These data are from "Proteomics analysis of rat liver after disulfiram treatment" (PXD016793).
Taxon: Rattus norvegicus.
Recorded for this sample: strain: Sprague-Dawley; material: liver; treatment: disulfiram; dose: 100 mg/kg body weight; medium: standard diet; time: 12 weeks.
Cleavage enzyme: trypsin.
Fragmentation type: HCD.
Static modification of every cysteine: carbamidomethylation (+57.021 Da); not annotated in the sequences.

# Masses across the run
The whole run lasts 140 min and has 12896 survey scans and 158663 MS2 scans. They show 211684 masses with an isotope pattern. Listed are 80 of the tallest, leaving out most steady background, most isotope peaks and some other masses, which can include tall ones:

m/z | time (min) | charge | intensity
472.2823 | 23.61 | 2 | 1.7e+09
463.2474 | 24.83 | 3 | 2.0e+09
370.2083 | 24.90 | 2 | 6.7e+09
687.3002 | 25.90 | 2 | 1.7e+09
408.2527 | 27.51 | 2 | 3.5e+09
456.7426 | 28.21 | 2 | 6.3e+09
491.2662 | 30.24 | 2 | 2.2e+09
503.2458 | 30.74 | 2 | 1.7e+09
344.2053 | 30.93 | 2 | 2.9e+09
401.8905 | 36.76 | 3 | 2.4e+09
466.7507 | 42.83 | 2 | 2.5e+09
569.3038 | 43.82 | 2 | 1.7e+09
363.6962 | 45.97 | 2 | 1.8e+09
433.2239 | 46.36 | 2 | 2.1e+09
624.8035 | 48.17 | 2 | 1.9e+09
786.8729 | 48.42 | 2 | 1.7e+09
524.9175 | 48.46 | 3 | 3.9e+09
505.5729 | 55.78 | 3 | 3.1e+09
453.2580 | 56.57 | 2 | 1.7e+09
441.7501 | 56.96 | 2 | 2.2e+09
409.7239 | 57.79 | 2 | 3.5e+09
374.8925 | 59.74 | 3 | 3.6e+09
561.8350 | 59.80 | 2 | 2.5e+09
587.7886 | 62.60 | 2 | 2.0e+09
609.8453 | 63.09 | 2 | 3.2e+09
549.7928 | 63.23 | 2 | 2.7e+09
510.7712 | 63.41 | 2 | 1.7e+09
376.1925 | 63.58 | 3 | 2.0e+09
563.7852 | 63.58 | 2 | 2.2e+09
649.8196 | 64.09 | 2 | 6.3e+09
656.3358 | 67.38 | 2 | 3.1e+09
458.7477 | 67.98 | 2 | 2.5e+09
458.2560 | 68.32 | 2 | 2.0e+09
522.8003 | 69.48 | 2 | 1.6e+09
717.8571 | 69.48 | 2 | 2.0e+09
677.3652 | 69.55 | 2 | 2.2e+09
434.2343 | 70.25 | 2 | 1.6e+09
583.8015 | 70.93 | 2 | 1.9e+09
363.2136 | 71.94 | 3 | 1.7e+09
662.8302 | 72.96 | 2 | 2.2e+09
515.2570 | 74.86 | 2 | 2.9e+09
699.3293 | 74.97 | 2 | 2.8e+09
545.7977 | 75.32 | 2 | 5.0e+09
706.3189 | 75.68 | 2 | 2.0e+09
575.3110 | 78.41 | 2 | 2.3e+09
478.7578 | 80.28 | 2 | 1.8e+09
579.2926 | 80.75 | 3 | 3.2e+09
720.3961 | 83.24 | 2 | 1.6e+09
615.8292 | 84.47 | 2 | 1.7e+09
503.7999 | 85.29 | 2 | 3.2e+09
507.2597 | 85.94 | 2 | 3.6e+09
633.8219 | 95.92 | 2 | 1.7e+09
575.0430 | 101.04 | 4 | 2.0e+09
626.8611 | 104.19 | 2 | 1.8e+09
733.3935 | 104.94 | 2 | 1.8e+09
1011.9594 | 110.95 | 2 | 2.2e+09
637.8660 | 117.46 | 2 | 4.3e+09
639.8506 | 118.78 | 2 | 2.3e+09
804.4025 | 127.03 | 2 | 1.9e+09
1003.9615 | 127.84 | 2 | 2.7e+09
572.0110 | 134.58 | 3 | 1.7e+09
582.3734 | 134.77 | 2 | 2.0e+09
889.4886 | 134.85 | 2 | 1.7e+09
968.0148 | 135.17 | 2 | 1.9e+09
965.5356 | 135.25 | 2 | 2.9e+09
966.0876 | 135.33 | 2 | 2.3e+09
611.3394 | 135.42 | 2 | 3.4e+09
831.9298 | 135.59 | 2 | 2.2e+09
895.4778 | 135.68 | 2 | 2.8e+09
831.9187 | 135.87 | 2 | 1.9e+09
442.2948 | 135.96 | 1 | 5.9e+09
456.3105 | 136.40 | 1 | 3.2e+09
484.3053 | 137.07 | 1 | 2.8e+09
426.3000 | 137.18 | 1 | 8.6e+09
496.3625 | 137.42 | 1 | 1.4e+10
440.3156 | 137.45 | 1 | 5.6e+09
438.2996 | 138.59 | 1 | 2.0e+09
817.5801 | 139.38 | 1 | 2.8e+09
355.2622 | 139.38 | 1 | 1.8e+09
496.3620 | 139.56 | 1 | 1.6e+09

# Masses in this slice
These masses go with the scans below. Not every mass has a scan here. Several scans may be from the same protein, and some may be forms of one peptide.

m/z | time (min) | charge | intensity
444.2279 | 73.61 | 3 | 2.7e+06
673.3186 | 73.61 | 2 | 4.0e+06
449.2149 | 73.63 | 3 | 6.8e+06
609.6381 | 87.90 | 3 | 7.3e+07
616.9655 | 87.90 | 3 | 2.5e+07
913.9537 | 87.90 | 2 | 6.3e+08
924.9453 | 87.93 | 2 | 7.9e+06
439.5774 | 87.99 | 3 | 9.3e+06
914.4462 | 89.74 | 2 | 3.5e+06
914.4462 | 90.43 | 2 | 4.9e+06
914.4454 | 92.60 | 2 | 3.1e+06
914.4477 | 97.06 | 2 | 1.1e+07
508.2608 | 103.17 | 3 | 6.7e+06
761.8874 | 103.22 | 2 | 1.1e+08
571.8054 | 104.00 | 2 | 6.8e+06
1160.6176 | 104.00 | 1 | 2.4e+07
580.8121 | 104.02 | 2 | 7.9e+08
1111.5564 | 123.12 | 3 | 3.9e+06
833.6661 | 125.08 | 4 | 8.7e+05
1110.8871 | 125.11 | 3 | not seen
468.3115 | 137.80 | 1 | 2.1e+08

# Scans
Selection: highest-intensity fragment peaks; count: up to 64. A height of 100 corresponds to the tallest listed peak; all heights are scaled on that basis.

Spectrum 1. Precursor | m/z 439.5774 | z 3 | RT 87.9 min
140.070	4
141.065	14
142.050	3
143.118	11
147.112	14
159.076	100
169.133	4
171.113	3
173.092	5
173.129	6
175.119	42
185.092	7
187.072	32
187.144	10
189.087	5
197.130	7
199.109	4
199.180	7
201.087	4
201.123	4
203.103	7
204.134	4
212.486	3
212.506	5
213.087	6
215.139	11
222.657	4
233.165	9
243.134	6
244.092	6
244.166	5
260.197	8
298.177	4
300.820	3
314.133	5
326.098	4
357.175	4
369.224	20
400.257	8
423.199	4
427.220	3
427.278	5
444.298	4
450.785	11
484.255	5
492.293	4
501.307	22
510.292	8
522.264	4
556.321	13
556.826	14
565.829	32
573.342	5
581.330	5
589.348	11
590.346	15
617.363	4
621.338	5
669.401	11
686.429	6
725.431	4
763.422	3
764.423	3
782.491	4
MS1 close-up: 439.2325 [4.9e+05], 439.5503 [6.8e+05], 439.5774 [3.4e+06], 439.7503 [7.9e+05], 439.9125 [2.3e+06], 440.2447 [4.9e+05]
Ion assignments: [(159.076, "a2"), (175.119, "y1"), (565.829, "y9++"), (187.072, "b2"), (501.307, "y8++"), (556.826, "y9-H2O++"), (556.321, "y4-NH3"), (669.401, "y5-NH3"), (450.785, "y7++"), (215.139, "int TL"), (187.144, "int TL-CO"), (400.257, "y6++"), (203.103, "int TT"), (197.130, "int TL-H2O"), (185.092, "int TT-H2O"), (686.429, "y5"), (243.134, "int LE"), (427.278, "y3-NH3"), (173.092, "int AE-CO"), (573.342, "y4"), (222.657, "y3++"), (201.087, "int AE"), (782.491, "y6-NH3"), (444.298, "y3")]
Interpretation: DAETTLLELRR
Probability correct: 99%
From: Keratin, type I cytoskeletal 18 (Krt18, Q5BJY9) (or a close relative)

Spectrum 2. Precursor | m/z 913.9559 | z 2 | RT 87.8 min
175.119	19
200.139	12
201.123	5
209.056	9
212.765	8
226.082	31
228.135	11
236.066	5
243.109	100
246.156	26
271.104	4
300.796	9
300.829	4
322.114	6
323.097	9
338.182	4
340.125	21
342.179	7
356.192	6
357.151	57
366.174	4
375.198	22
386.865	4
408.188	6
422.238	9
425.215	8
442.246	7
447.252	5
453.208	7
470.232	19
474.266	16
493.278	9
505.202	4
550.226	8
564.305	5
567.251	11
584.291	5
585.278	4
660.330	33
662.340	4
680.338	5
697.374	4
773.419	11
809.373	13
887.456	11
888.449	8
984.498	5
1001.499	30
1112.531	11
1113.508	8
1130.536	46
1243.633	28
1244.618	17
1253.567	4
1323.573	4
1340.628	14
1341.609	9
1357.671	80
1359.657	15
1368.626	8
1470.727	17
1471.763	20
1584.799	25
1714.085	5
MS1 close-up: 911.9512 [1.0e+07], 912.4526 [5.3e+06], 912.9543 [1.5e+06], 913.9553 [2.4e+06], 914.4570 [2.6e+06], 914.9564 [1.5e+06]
Ion assignments: [(243.109, "b2"), (1357.671, "y12"), (357.151, "b3"), (1130.536, "y10"), (660.330, "y6"), (226.082, "b2-NH3"), (1001.499, "y9"), (1243.633, "y11"), (246.156, "y2"), (1584.799, "y14"), (375.198, "y3"), (340.125, "b3-NH3"), (470.232, "b4"), (175.119, "y1"), (474.266, "y4"), (809.373, "b7-NH3"), (200.139, "int NI-CO"), (887.456, "y8"), (567.251, "b5-NH3"), (228.135, "int NI"), (1112.531, "y10-H2O"), (773.419, "y7"), (1113.508, "y10-NH3"), (453.208, "b4-NH3"), (342.179, "int NIN"), (356.192, "int QNI"), (680.338, "b6-NH3")]
Interpretation: NQNINLENNLGEVEAR
Probability correct: 99%
From: Keratin, type I cytoskeletal 18 (Krt18, Q5BJY9) (or a close relative)

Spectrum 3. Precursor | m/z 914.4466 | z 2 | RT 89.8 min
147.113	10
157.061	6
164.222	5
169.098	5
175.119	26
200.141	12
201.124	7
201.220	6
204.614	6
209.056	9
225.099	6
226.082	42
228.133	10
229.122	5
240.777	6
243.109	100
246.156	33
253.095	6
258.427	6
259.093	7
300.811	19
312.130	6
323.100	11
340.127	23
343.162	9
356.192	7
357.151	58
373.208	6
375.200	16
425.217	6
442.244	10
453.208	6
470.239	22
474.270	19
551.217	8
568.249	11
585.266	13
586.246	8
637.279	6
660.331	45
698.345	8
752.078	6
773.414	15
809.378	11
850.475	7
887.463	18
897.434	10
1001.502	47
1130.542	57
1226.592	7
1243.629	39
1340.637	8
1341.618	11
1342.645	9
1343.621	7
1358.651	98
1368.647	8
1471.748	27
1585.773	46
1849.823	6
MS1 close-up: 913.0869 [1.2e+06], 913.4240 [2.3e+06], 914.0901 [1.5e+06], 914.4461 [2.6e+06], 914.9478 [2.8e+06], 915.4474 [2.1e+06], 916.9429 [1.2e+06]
Relative to scan 2, this peptide measures about 0.98 Da heavier. Shared peaks include scan 2's y3, y4, y6, y7, y8, y9, y10 and y11. Moved by the same mass: that scan's y12 to 1358.651, y14 to 1585.773.
Ion assignments: [(243.109, "b2"), (1358.651, "y12"), (357.151, "b3"), (1130.542, "y10"), (1001.502, "y9"), (1585.773, "y14"), (660.331, "y6"), (226.082, "b2-NH3"), (1243.629, "y11"), (246.156, "y2"), (1471.748, "y13"), (175.119, "y1"), (340.127, "b3-NH3"), (470.239, "b4"), (474.270, "y4"), (887.463, "y8"), (375.200, "y3"), (773.414, "y7"), (585.266, "b5"), (200.141, "int NI-CO"), (1341.618, "y12-NH3"), (809.378, "b7-H2O"), (442.244, "a4"), (228.133, "int NI"), (343.162, "int NIN(+0.98)"), (1340.637, "y12-H2O"), (698.345, "b6"), (1226.592, "y11-NH3"), (356.192, "int QNI"), (225.099, "b2-H2O"), (453.208, "b4-NH3")]
Interpretation: NQNIN(+0.98)LENNLGEVEAR
Probability correct: 99%
From: Keratin, type I cytoskeletal 18 (Krt18, Q5BJY9) (or a close relative)

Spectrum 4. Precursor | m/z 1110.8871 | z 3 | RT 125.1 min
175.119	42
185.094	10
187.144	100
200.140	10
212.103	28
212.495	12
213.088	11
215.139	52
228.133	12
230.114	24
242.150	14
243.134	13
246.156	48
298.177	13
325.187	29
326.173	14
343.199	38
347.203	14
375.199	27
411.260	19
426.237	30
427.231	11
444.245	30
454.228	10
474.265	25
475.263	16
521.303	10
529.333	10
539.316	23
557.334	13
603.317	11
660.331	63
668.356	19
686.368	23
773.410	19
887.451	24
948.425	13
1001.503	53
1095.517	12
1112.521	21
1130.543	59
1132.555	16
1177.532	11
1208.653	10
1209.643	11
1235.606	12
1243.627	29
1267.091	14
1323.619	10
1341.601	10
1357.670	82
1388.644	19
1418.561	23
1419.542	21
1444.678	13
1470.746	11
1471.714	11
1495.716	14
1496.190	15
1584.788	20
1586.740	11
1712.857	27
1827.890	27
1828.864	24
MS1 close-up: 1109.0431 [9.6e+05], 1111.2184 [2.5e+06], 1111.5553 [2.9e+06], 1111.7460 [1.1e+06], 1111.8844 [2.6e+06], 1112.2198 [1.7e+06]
Compared with scan 2, the neutral mass is about 1503.74 Da heavier. The peaks in common include scan 2's y6, y7, y8, y9, y10, y11, y12 and y14.
Ion assignments: [(187.144, "a2"), (1357.670, "y12"), (660.331, "y6"), (1130.543, "y10"), (1001.503, "y9"), (215.139, "b2"), (246.156, "y2"), (175.119, "y1"), (343.199, "b3"), (444.245, "b4"), (426.237, "b4-H2O"), (325.187, "b3-H2O"), (1243.627, "y11"), (212.103, "int QT-H2O"), (1712.857, "y15"), (375.199, "y3"), (474.265, "y4"), (887.451, "y8"), (230.114, "int QT"), (686.368, "b6"), (539.316, "b5-H2O"), (1112.521, "y10-H2O"), (1584.788, "y14"), (668.356, "b6-H2O"), (773.410, "y7"), (326.173, "b3-NH3"), (242.150, "int LQ"), (557.334, "b5"), (243.134, "int LE"), (228.133, "int NI"), (603.317, "y5"), (1470.746, "y13"), (200.140, "int NI-CO"), (529.333, "a5")]
Interpretation: TLQTLEIDLDSM(+15.99)KNQNINLENNLGEVEAR
Probability correct: 99%
From: Keratin, type I cytoskeletal 18 (Krt18, Q5BJY9) (or a close relative)

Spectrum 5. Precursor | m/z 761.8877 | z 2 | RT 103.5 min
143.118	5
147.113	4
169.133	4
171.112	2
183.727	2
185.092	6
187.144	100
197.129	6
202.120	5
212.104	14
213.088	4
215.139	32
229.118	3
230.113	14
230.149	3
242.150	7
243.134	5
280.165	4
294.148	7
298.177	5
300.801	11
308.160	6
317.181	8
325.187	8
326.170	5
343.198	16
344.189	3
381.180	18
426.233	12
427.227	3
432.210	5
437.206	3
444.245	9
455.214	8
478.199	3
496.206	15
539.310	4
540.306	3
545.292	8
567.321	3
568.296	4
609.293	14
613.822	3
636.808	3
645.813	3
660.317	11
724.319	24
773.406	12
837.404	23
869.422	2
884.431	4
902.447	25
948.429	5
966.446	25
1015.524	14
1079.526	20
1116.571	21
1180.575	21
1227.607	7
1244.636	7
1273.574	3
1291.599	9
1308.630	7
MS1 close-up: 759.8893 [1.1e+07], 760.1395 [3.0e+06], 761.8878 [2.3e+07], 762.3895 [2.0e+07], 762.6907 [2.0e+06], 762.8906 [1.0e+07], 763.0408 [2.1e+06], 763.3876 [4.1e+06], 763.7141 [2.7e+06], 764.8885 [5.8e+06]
Compared with scan 4, the neutral mass is about 1807.88 Da lighter. Shared peaks include that scan's b2, b3 and b4.
Ion assignments: [(187.144, "a2"), (215.139, "b2"), (966.446, "y8"), (902.447, "y8-CH4SO"), (724.319, "y6"), (837.404, "y7"), (1116.571, "y10-CH4SO"), (1180.575, "y10"), (1079.526, "y9"), (381.180, "y3"), (343.198, "b3"), (496.206, "y4"), (609.293, "y5"), (212.104, "int QT-H2O"), (230.113, "int QT"), (1015.524, "y9-CH4SO"), (773.406, "y7-CH4SO"), (426.233, "b4-H2O"), (660.317, "y6-CH4SO"), (1291.599, "y11-NH3"), (444.245, "b4"), (545.292, "y5-CH4SO"), (325.187, "b3-H2O"), (317.181, "y3-CH4SO"), (294.148, "y2"), (1308.630, "y11"), (242.150, "int LQ"), (1244.636, "y11-CH4SO"), (197.129, "b2-H2O"), (243.134, "int LE"), (948.429, "y8-H2O"), (432.210, "y4-CH4SO"), (326.170, "b3-NH3"), (202.120, "int QT-CO"), (147.113, "y1"), (540.306, "b5-NH3"), (229.118, "int ID"), (645.813, "y11-H2O++"), (230.149, "y2-CH4SO"), (478.199, "y4-H2O")]
Interpretation: TLQTLEIDLDSM(+15.99)K
Probability correct: 99%
From: Keratin, type I cytoskeletal 18 (Krt18, Q5BJY9) (or a close relative)

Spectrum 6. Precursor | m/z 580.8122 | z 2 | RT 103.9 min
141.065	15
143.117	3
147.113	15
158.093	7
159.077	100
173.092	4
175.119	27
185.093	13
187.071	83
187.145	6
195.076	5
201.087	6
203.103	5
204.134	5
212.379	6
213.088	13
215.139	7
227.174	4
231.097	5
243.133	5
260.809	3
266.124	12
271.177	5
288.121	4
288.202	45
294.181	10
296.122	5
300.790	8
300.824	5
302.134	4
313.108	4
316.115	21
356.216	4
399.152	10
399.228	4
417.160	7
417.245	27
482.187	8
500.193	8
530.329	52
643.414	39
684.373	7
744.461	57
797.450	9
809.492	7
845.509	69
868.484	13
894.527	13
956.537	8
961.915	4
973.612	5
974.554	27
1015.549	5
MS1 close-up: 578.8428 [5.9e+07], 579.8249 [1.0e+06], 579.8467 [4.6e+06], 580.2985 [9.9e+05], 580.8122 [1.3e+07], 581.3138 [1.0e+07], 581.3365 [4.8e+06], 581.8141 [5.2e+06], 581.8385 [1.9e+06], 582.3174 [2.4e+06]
Relative to scan 1, the neutral mass is about 156.10 Da lighter. Recurring here: scan 1's b2 and y1. Shifted by that mass: that scan's y3 to 288.202 (y2 here), y4 to 417.245 (y3 here), y5 to 530.329 (y4 here).
Ion assignments: [(159.077, "a2"), (187.071, "b2"), (845.509, "y7"), (744.461, "y6"), (530.329, "y4"), (288.202, "y2"), (643.414, "y5"), (974.554, "y8"), (417.245, "y3"), (175.119, "y1"), (316.115, "b3"), (213.088, "int ET-H2O"), (185.093, "int TT-H2O"), (399.152, "b4-H2O"), (500.193, "b5-H2O"), (956.537, "y8-H2O"), (215.139, "int TL"), (417.160, "b4"), (158.093, "y1-NH3"), (187.145, "int TL-CO"), (201.087, "int AE"), (231.097, "int ET"), (243.133, "int LE"), (271.177, "y2-NH3"), (203.103, "int TT"), (288.121, "a3"), (227.174, "int LL"), (173.092, "int AE-CO"), (356.216, "int LLE"), (302.134, "int AET")]
Interpretation: DAETTLLELR
Probability correct: 99%
From: Keratin, type I cytoskeletal 18 (Krt18, Q5BJY9) (or a close relative)

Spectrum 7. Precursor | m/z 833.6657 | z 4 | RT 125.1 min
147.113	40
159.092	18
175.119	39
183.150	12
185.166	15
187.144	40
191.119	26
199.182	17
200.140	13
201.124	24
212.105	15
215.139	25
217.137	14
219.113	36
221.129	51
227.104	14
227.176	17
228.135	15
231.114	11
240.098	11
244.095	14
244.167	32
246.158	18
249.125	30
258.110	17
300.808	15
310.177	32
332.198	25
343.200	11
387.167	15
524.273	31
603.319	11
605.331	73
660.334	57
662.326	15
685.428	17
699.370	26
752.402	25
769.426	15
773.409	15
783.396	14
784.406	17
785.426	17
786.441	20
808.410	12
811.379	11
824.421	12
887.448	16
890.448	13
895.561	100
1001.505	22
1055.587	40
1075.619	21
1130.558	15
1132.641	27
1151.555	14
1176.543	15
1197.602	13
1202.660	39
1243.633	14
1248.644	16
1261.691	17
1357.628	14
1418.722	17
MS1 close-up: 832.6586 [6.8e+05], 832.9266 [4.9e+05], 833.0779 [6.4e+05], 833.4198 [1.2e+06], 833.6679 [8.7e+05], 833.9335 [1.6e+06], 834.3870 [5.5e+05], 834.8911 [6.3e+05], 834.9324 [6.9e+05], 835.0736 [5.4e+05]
Ion assignments: [(660.334, "y6"), (187.144, "a2"), (175.119, "y1"), (215.139, "b2"), (1001.505, "y9"), (246.158, "y2"), (887.448, "y8"), (773.409, "y7"), (1130.558, "y10"), (1243.633, "y11"), (808.410, "y28++++"), (603.319, "y5"), (343.200, "b3")]
Interpretation: TLQTLEIDLDSM(+15.99)KNQNIN(+0.98)LENNLGEVEAR
Probability correct: 20%
Runners-up: TLQTLEIDLDSM(+15.99)KNQN(+0.98)INLENNLGEVEAR (20%); TLQTLEIDLDSM(+15.99)KN(+0.98)QNINLENNLGEVEAR (20%); TLQTLEIDLDSM(+15.99)KNQNINLENNLGEVEAR with an M+1 precursor (20%)
The 1 Da shift has two readings: isotope or deamidation.
From: Keratin, type I cytoskeletal 18 (Krt18, Q5BJY9) (or a close relative)

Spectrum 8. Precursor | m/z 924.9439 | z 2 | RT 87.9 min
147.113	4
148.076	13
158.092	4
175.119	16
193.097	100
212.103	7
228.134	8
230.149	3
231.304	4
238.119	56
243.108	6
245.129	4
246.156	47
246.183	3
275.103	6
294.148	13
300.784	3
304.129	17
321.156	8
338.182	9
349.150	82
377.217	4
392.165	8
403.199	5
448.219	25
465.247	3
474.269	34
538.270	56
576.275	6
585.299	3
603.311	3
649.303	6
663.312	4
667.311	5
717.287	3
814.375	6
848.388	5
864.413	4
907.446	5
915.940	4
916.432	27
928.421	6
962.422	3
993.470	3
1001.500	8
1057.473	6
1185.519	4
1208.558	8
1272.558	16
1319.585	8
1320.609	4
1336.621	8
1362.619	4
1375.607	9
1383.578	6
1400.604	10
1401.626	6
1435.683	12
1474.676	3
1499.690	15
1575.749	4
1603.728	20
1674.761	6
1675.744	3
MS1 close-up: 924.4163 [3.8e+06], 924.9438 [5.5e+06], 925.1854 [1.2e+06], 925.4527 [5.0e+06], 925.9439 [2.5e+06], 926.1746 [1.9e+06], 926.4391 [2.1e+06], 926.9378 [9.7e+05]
Compared with scan 2, the neutral mass is about 21.98 Da heavier. Recurring here: scan 2's b2, y1, y2, y4 and y9.
Ion assignments: [(246.156, "y2"), (474.269, "y4"), (916.432, "p-NH3++"), (1603.728, "b14"), (175.119, "y1"), (1375.607, "b12"), (1001.500, "y9"), (243.108, "b2"), (1674.761, "b15"), (848.388, "b7"), (158.092, "y1-NH3"), (1362.619, "y12-NH3"), (915.940, "p-H2O++"), (962.422, "b8"), (585.299, "y5-H2O"), (603.311, "y5"), (1474.676, "b13")]
Interpretation: NQNINLENNLGEVEAR and a sodium ion in place of a proton (+21.982 Da), position not fixed by the fragments
Probability correct: 90%
From: Keratin, type I cytoskeletal 18 (Krt18, Q5BJY9) (or a close relative)

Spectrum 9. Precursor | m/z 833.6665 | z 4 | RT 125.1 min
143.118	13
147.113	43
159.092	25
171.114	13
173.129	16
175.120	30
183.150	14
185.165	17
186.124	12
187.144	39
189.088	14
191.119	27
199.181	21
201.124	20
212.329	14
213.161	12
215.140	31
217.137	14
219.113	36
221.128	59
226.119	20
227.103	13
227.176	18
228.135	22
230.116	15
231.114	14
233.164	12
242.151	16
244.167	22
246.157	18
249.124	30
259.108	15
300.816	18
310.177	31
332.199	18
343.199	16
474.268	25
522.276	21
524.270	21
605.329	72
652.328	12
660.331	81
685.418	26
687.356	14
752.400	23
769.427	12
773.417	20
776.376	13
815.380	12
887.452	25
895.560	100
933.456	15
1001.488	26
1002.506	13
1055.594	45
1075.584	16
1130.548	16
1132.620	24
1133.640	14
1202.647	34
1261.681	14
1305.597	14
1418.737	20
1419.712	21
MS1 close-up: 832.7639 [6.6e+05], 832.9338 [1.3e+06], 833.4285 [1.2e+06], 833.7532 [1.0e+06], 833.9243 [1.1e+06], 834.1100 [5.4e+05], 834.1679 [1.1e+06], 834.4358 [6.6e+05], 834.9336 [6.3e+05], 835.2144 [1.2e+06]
Ion assignments: [(660.331, "y6"), (187.144, "a2"), (215.140, "b2"), (175.120, "y1"), (887.452, "y8"), (474.268, "y4"), (773.417, "y7"), (246.157, "y2"), (1130.548, "y10"), (343.199, "b3")]
Interpretation: TLQTLEIDLDSM(+15.99)KNQNINLENNLGEVEAR with an M+1 precursor
Probability correct: 40%
Runners-up: TLQTLEIDLDSM(+15.99)KNQN(+0.98)INLENNLGEVEAR (15%); TLQTLEIDLDSM(+15.99)KN(+0.98)QNINLENNLGEVEAR (15%); TLQTLEIDLDSM(+15.99)KNQNIN(+0.98)LENNLGEVEAR (10%)
The 1 Da shift has two readings: isotope or deamidation.
From: Keratin, type I cytoskeletal 18 (Krt18, Q5BJY9) (or a close relative)

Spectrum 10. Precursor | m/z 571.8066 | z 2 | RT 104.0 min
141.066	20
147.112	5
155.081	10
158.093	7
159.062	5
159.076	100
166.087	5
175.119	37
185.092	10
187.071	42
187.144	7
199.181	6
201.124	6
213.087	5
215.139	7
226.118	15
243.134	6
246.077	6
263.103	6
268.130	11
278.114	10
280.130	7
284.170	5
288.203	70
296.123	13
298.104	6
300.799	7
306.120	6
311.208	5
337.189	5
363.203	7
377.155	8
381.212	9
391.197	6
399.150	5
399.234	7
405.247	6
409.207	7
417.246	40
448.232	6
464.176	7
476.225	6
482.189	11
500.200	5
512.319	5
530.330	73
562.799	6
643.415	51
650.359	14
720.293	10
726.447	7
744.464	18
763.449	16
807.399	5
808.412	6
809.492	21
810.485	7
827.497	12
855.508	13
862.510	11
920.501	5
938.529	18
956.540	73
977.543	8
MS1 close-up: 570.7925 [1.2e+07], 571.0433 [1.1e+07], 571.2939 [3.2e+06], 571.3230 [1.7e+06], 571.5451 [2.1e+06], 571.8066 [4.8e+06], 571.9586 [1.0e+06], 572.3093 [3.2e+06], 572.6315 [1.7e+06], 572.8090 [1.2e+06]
Against scan 6, the neutral mass is about 18.01 Da lighter. Shared peaks include that scan's b2, y1, y2, y3, y4, y5 and y6. Shifted by that mass: that scan's b4 to 399.150, y7 to 827.497, y8 to 956.540.
Ion assignments: [(159.076, "a2"), (530.330, "y4"), (956.540, "y8"), (288.203, "y2"), (643.415, "y5"), (187.071, "b2"), (417.246, "y3"), (175.119, "y1"), (809.492, "y7-H2O"), (938.529, "y8-H2O"), (744.464, "y6"), (827.497, "y7"), (482.189, "b5-H2O"), (185.092, "int T(-18.01)T"), (726.447, "y6-H2O"), (399.234, "y3-H2O"), (158.093, "y1-NH3"), (187.144, "int TL-CO"), (215.139, "int TL"), (298.104, "b3-H2O"), (405.247, "y7-H2O++"), (562.799, "p-H2O++"), (243.134, "int LE"), (213.087, "int ET(-18.01)"), (399.150, "b4"), (500.200, "b5"), (512.319, "y4-H2O")]
Interpretation: DAET(-18.01)TLLELR
Probability correct: 80%
Runners-up: DAETT(-18.01)LLELR (5%)
The fragments leave the site open.
From: Keratin, type I cytoskeletal 18 (Krt18, Q5BJY9) (or a close relative)

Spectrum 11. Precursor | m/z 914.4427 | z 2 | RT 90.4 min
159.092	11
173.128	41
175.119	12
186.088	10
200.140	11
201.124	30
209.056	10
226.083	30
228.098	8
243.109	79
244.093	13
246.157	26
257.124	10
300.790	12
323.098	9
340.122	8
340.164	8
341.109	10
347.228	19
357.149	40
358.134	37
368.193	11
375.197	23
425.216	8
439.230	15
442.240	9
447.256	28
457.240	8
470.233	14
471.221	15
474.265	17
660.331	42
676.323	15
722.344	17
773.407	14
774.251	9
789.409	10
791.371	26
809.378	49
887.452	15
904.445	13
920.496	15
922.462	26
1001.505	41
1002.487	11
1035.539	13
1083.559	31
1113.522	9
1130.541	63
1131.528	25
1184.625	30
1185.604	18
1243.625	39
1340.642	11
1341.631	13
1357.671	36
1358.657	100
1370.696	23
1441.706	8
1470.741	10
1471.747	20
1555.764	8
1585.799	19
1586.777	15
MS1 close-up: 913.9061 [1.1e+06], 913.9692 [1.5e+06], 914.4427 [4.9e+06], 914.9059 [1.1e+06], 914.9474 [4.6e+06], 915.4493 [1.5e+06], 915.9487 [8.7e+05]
Same precursor as scan 3. A modification may sit on another residue here, which would move the fragments between the two sites. Shared peaks include scan 3's y4, y6, y7, y8, y9, y10, y11 and y14.
Ion assignments: [(243.109, "b2"), (1130.541, "y10"), (809.378, "b7-H2O"), (660.331, "y6"), (1001.505, "y9"), (1243.625, "y11"), (358.134, "b3"), (1357.671, "y12"), (226.083, "b2-NH3"), (246.157, "y2"), (375.197, "y3"), (1585.799, "y14"), (474.265, "y4"), (887.452, "y8"), (471.221, "b4"), (773.407, "y7"), (244.093, "int QN(+0.98)"), (175.119, "y1"), (1340.642, "y12-NH3"), (1470.741, "y13"), (341.109, "b3-NH3"), (1113.522, "y10-NH3"), (340.122, "b3-H2O"), (457.240, "y4-NH3")]
Interpretation: NQN(+0.98)INLENNLGEVEAR
Probability correct: 80%
Runners-up: NQNIN(+0.98)LENNLGEVEAR (20%)
The fragments leave the site open.
From: Keratin, type I cytoskeletal 18 (Krt18, Q5BJY9) (or a close relative)

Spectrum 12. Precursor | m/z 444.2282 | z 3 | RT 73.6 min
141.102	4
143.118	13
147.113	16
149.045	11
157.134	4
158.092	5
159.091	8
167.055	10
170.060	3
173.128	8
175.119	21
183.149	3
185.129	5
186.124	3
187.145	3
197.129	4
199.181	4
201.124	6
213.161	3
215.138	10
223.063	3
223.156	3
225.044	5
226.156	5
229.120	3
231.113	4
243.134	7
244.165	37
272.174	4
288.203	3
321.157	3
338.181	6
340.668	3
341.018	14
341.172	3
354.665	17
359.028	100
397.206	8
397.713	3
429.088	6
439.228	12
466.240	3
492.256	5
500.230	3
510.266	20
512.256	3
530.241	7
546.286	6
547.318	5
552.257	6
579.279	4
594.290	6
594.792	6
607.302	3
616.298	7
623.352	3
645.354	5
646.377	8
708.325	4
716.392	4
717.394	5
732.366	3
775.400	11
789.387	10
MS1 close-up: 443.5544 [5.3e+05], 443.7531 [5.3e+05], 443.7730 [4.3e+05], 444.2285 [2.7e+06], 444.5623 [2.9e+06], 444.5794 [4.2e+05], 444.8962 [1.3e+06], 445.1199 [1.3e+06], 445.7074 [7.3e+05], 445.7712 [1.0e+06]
Ion assignments: [(175.119, "y1"), (510.266, "y4"), (354.665, "b6++"), (439.228, "y3"), (616.298, "y10++"), (338.181, "y2"), (552.257, "y9++"), (492.256, "y4-H2O"), (158.092, "y1-NH3"), (708.325, "b6"), (321.157, "y2-NH3"), (623.352, "y5"), (607.302, "y10-H2O++")]
Interpretation: VKLEAEIATYR, carrying a calcium ion in place of two protons (+37.947 Da) at an undetermined site
Probability correct: 90%
From: Keratin, type I cytoskeletal 18 (Krt18, Q5BJY9) (or a close relative)

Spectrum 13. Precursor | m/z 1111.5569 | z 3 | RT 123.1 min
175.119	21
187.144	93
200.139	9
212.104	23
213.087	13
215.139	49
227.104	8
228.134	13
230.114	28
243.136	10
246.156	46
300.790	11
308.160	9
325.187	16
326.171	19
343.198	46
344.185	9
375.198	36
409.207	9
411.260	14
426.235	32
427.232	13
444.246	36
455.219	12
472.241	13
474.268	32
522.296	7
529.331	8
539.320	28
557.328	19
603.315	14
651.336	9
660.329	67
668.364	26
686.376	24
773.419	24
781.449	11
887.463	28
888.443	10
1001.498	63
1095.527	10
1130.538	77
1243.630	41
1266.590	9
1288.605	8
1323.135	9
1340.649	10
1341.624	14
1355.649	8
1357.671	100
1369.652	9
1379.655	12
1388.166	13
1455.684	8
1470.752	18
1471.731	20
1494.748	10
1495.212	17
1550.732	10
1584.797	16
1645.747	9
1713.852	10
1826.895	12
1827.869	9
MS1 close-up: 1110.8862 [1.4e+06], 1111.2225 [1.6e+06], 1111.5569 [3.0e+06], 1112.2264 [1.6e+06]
Ion assignments: [(1357.671, "y12"), (187.144, "a2"), (1130.538, "y10"), (660.329, "y6"), (1001.498, "y9"), (215.139, "b2"), (246.156, "y2"), (343.198, "b3"), (1243.630, "y11"), (375.198, "y3"), (444.246, "b4"), (426.235, "b4-H2O"), (474.268, "y4"), (230.114, "int QT"), (539.320, "b5-H2O"), (887.463, "y8"), (668.364, "b6-H2O"), (686.376, "b6"), (773.419, "y7"), (212.104, "int QT-H2O"), (175.119, "y1"), (557.328, "b5"), (326.171, "b3-NH3"), (1470.752, "y13"), (325.187, "b3-H2O"), (1584.797, "y14"), (603.315, "y5"), (472.241, "int QTLE"), (228.134, "int NI"), (1826.895, "y16"), (781.449, "b7-H2O"), (1340.649, "y12-NH3"), (243.136, "int LE"), (1494.748, "y26++"), (344.185, "int TLE"), (1266.590, "y22++"), (1323.135, "y23++"), (200.139, "int NI-CO"), (529.331, "a5"), (1355.649, "b24-H2O++")]
Interpretation: TLQTLEIDLDSM(+15.99)KNQNINLENNLGEVEAR with an M+2 precursor
Probability correct: 65%
Runners-up: TLQTLEIDLDSM(+15.99)KN(+0.98)QNINLENNLGEVEAR with an M+1 precursor (20%); TLQTLEIDLDSM(+15.99)KNQ(+0.98)NINLENNLGEVEAR with an M+1 precursor (10%)
The 1 Da shift has two readings: isotope or deamidation.
From: Keratin, type I cytoskeletal 18 (Krt18, Q5BJY9) (or a close relative)

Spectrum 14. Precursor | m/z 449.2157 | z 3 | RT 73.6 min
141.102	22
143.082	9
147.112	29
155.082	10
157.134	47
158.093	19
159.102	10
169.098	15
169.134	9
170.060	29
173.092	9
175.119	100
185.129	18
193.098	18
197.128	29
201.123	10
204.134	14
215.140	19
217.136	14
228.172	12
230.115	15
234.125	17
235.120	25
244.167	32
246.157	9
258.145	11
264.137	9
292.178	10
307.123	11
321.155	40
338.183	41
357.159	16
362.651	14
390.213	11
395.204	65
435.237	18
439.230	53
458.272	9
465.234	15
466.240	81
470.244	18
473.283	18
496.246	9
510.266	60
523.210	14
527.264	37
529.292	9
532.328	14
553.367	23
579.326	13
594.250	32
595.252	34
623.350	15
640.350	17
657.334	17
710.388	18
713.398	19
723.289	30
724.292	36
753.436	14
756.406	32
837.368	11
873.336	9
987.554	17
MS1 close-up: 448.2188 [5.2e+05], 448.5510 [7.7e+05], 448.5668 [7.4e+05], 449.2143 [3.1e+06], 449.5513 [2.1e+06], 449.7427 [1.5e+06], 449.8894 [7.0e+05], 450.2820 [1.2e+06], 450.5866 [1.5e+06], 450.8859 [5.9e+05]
Relative to scan 12, the neutral mass is about 14.96 Da heavier. Shared peaks include that scan's y1, y2, y3, y4 and y5. Moved by the same mass: scan 12's b6 to 723.289.
Ion assignments: [(175.119, "y1"), (510.266, "y4"), (439.230, "y3"), (338.183, "y2"), (321.155, "y2-NH3"), (594.250, "b5"), (723.289, "b6"), (158.093, "y1-NH3"), (623.350, "y5"), (523.210, "b4"), (228.172, "b2")]
Interpretation: VKLEAEIATYR and an iron(III) ion in place of three protons (+52.911 Da), position not fixed by the fragments
Probability correct: 90%
From: Keratin, type I cytoskeletal 18 (Krt18, Q5BJY9) (or a close relative)

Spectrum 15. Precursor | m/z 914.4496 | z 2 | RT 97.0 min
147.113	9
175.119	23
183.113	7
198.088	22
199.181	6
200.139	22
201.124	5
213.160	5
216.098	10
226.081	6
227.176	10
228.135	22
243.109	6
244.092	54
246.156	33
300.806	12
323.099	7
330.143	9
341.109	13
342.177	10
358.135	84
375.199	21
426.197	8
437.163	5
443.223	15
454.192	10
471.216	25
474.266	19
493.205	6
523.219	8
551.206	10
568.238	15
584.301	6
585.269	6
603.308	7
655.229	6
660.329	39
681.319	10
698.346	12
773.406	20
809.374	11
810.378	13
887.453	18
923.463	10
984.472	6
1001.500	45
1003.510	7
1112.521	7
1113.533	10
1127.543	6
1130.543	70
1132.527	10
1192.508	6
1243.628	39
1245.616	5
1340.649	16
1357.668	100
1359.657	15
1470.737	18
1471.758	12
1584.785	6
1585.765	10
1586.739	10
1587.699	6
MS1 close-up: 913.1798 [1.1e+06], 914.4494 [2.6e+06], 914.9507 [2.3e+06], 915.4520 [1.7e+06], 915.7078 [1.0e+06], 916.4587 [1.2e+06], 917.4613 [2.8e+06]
Same precursor as scan 3, but 7 min later. A modification may sit on another residue here, which would move the fragments between the two sites. Shared peaks include that scan's y3, y4, y6, y7, y8, y9, y10 and y11.
Ion assignments: [(1357.668, "y12"), (358.135, "b3"), (1130.543, "y10"), (244.092, "b2"), (1001.500, "y9"), (1243.628, "y11"), (660.329, "y6"), (246.156, "y2"), (471.216, "b4"), (175.119, "y1"), (228.135, "int NI"), (200.139, "int NI-CO"), (375.199, "y3"), (773.406, "y7"), (474.266, "y4"), (1470.737, "y13"), (887.453, "y8"), (1340.649, "y12-NH3"), (568.238, "b5-NH3"), (443.223, "a4"), (341.109, "b3-NH3"), (698.346, "b6"), (809.374, "b7-H2O"), (342.177, "int NIN"), (454.192, "b4-NH3"), (216.098, "a2"), (681.319, "b6-NH3"), (330.143, "a3"), (1112.521, "y10-H2O"), (603.308, "y5"), (984.472, "y9-NH3"), (243.109, "int QN"), (585.269, "b5"), (226.081, "b2-H2O"), (1584.785, "y14")]
Interpretation: N(+0.98)QNINLENNLGEVEAR
Probability correct: 55%
Runners-up: NQ(+0.98)NINLENNLGEVEAR (35%); NQN(+0.98)INLENNLGEVEAR (10%)
The fragments leave the site open.
From: Keratin, type I cytoskeletal 18 (Krt18, Q5BJY9) (or a close relative)

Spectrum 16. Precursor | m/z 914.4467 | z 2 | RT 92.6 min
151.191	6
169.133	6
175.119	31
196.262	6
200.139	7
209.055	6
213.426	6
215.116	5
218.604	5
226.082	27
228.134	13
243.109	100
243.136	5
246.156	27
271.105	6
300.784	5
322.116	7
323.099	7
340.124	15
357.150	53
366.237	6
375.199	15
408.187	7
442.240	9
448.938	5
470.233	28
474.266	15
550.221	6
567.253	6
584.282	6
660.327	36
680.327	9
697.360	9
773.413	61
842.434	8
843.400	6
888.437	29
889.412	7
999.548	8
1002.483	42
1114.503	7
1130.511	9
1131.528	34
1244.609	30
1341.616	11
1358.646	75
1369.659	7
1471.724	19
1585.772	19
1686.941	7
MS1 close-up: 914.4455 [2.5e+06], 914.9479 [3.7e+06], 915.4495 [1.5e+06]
Same precursor as scan 3, but 3 min later. A modification may sit on another residue here, which would move the fragments between the two sites. Recurring here: that scan's y2, y3, y4, y6, y7, y12, y13 and y14.
Ion assignments: [(243.109, "b2"), (1358.646, "y12"), (773.413, "y7"), (357.150, "b3"), (1002.483, "y9"), (660.327, "y6"), (1131.528, "y10"), (175.119, "y1"), (1244.609, "y11"), (888.437, "y8"), (470.233, "b4"), (246.156, "y2"), (226.082, "b2-NH3"), (1585.772, "y14"), (1471.724, "y13"), (375.199, "y3"), (340.124, "b3-NH3"), (474.266, "y4"), (228.134, "int NI"), (1341.616, "y12-NH3"), (697.360, "b6"), (442.240, "a4"), (680.327, "b6-NH3"), (200.139, "int NI-CO"), (1114.503, "y10-NH3"), (567.253, "b5-NH3"), (584.282, "b5"), (215.116, "a2")]
Interpretation: NQNINLENN(+0.98)LGEVEAR
Probability correct: 99%
From: Keratin, type I cytoskeletal 18 (Krt18, Q5BJY9) (or a close relative)

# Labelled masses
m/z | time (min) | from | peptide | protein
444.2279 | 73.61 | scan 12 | VKLEAEIATYR + a calcium ion in place of two protons (+37.947 Da) (site open) | Krt18 (or a close relative)
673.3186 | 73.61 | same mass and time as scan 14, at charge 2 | VKLEAEIATYR plus an iron(III) ion in place of three protons (+52.911 Da), site not determined | Krt18 (or a close relative)
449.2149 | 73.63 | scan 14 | VKLEAEIATYR, carrying an iron(III) ion in place of three protons (+52.911 Da) at an undetermined site | Krt18 (or a close relative)
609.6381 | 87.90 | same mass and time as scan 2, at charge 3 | NQNINLENNLGEVEAR | Krt18 (or a close relative)
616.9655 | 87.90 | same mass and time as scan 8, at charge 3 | NQNINLENNLGEVEAR + a sodium ion in place of a proton (+21.982 Da) (site open) | Krt18 (or a close relative)
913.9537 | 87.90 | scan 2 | NQNINLENNLGEVEAR | Krt18 (or a close relative)
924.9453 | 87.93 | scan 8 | NQNINLENNLGEVEAR plus a sodium ion in place of a proton (+21.982 Da), site not determined | Krt18 (or a close relative)
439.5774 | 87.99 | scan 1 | DAETTLLELRR | Krt18 (or a close relative)
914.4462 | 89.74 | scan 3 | NQNIN(+0.98)LENNLGEVEAR | Krt18 (or a close relative)
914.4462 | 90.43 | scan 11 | NQN(+0.98)INLENNLGEVEAR (site uncertain) | Krt18 (or a close relative)
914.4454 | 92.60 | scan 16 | NQNINLENN(+0.98)LGEVEAR | Krt18 (or a close relative)
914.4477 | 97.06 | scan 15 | N(+0.98)QNINLENNLGEVEAR (site uncertain) | Krt18 (or a close relative)
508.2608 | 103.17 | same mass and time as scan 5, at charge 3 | TLQTLEIDLDSM(+15.99)K | Krt18 (or a close relative)
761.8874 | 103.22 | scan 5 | TLQTLEIDLDSM(+15.99)K | Krt18 (or a close relative)
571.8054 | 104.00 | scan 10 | DAET(-18.01)TLLELR (site uncertain) | Krt18 (or a close relative)
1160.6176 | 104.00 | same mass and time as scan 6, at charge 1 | DAETTLLELR | Krt18 (or a close relative)
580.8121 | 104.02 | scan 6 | DAETTLLELR | Krt18 (or a close relative)
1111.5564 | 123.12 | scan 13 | TLQTLEIDLDSM(+15.99)KNQNINLENNLGEVEAR with an M+2 precursor (uncertain) | Krt18 (or a close relative)
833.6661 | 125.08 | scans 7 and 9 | TLQTLEIDLDSM(+15.99)KNQNINLENNLGEVEAR with an M+1 precursor (uncertain) | Krt18 (or a close relative)
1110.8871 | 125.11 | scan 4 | TLQTLEIDLDSM(+15.99)KNQNINLENNLGEVEAR | Krt18 (or a close relative)
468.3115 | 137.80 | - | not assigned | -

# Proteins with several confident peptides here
- Scans 1, 2, 3, 4, 5, 6, 7, 8, 9, 10, 11, 12, 13, 14, 15 and 16: 6 peptides of Keratin, type I cytoskeletal 18 (Krt18, Q5BJY9). These scans cover residues 284-323 and 364-374 of its 423 residues.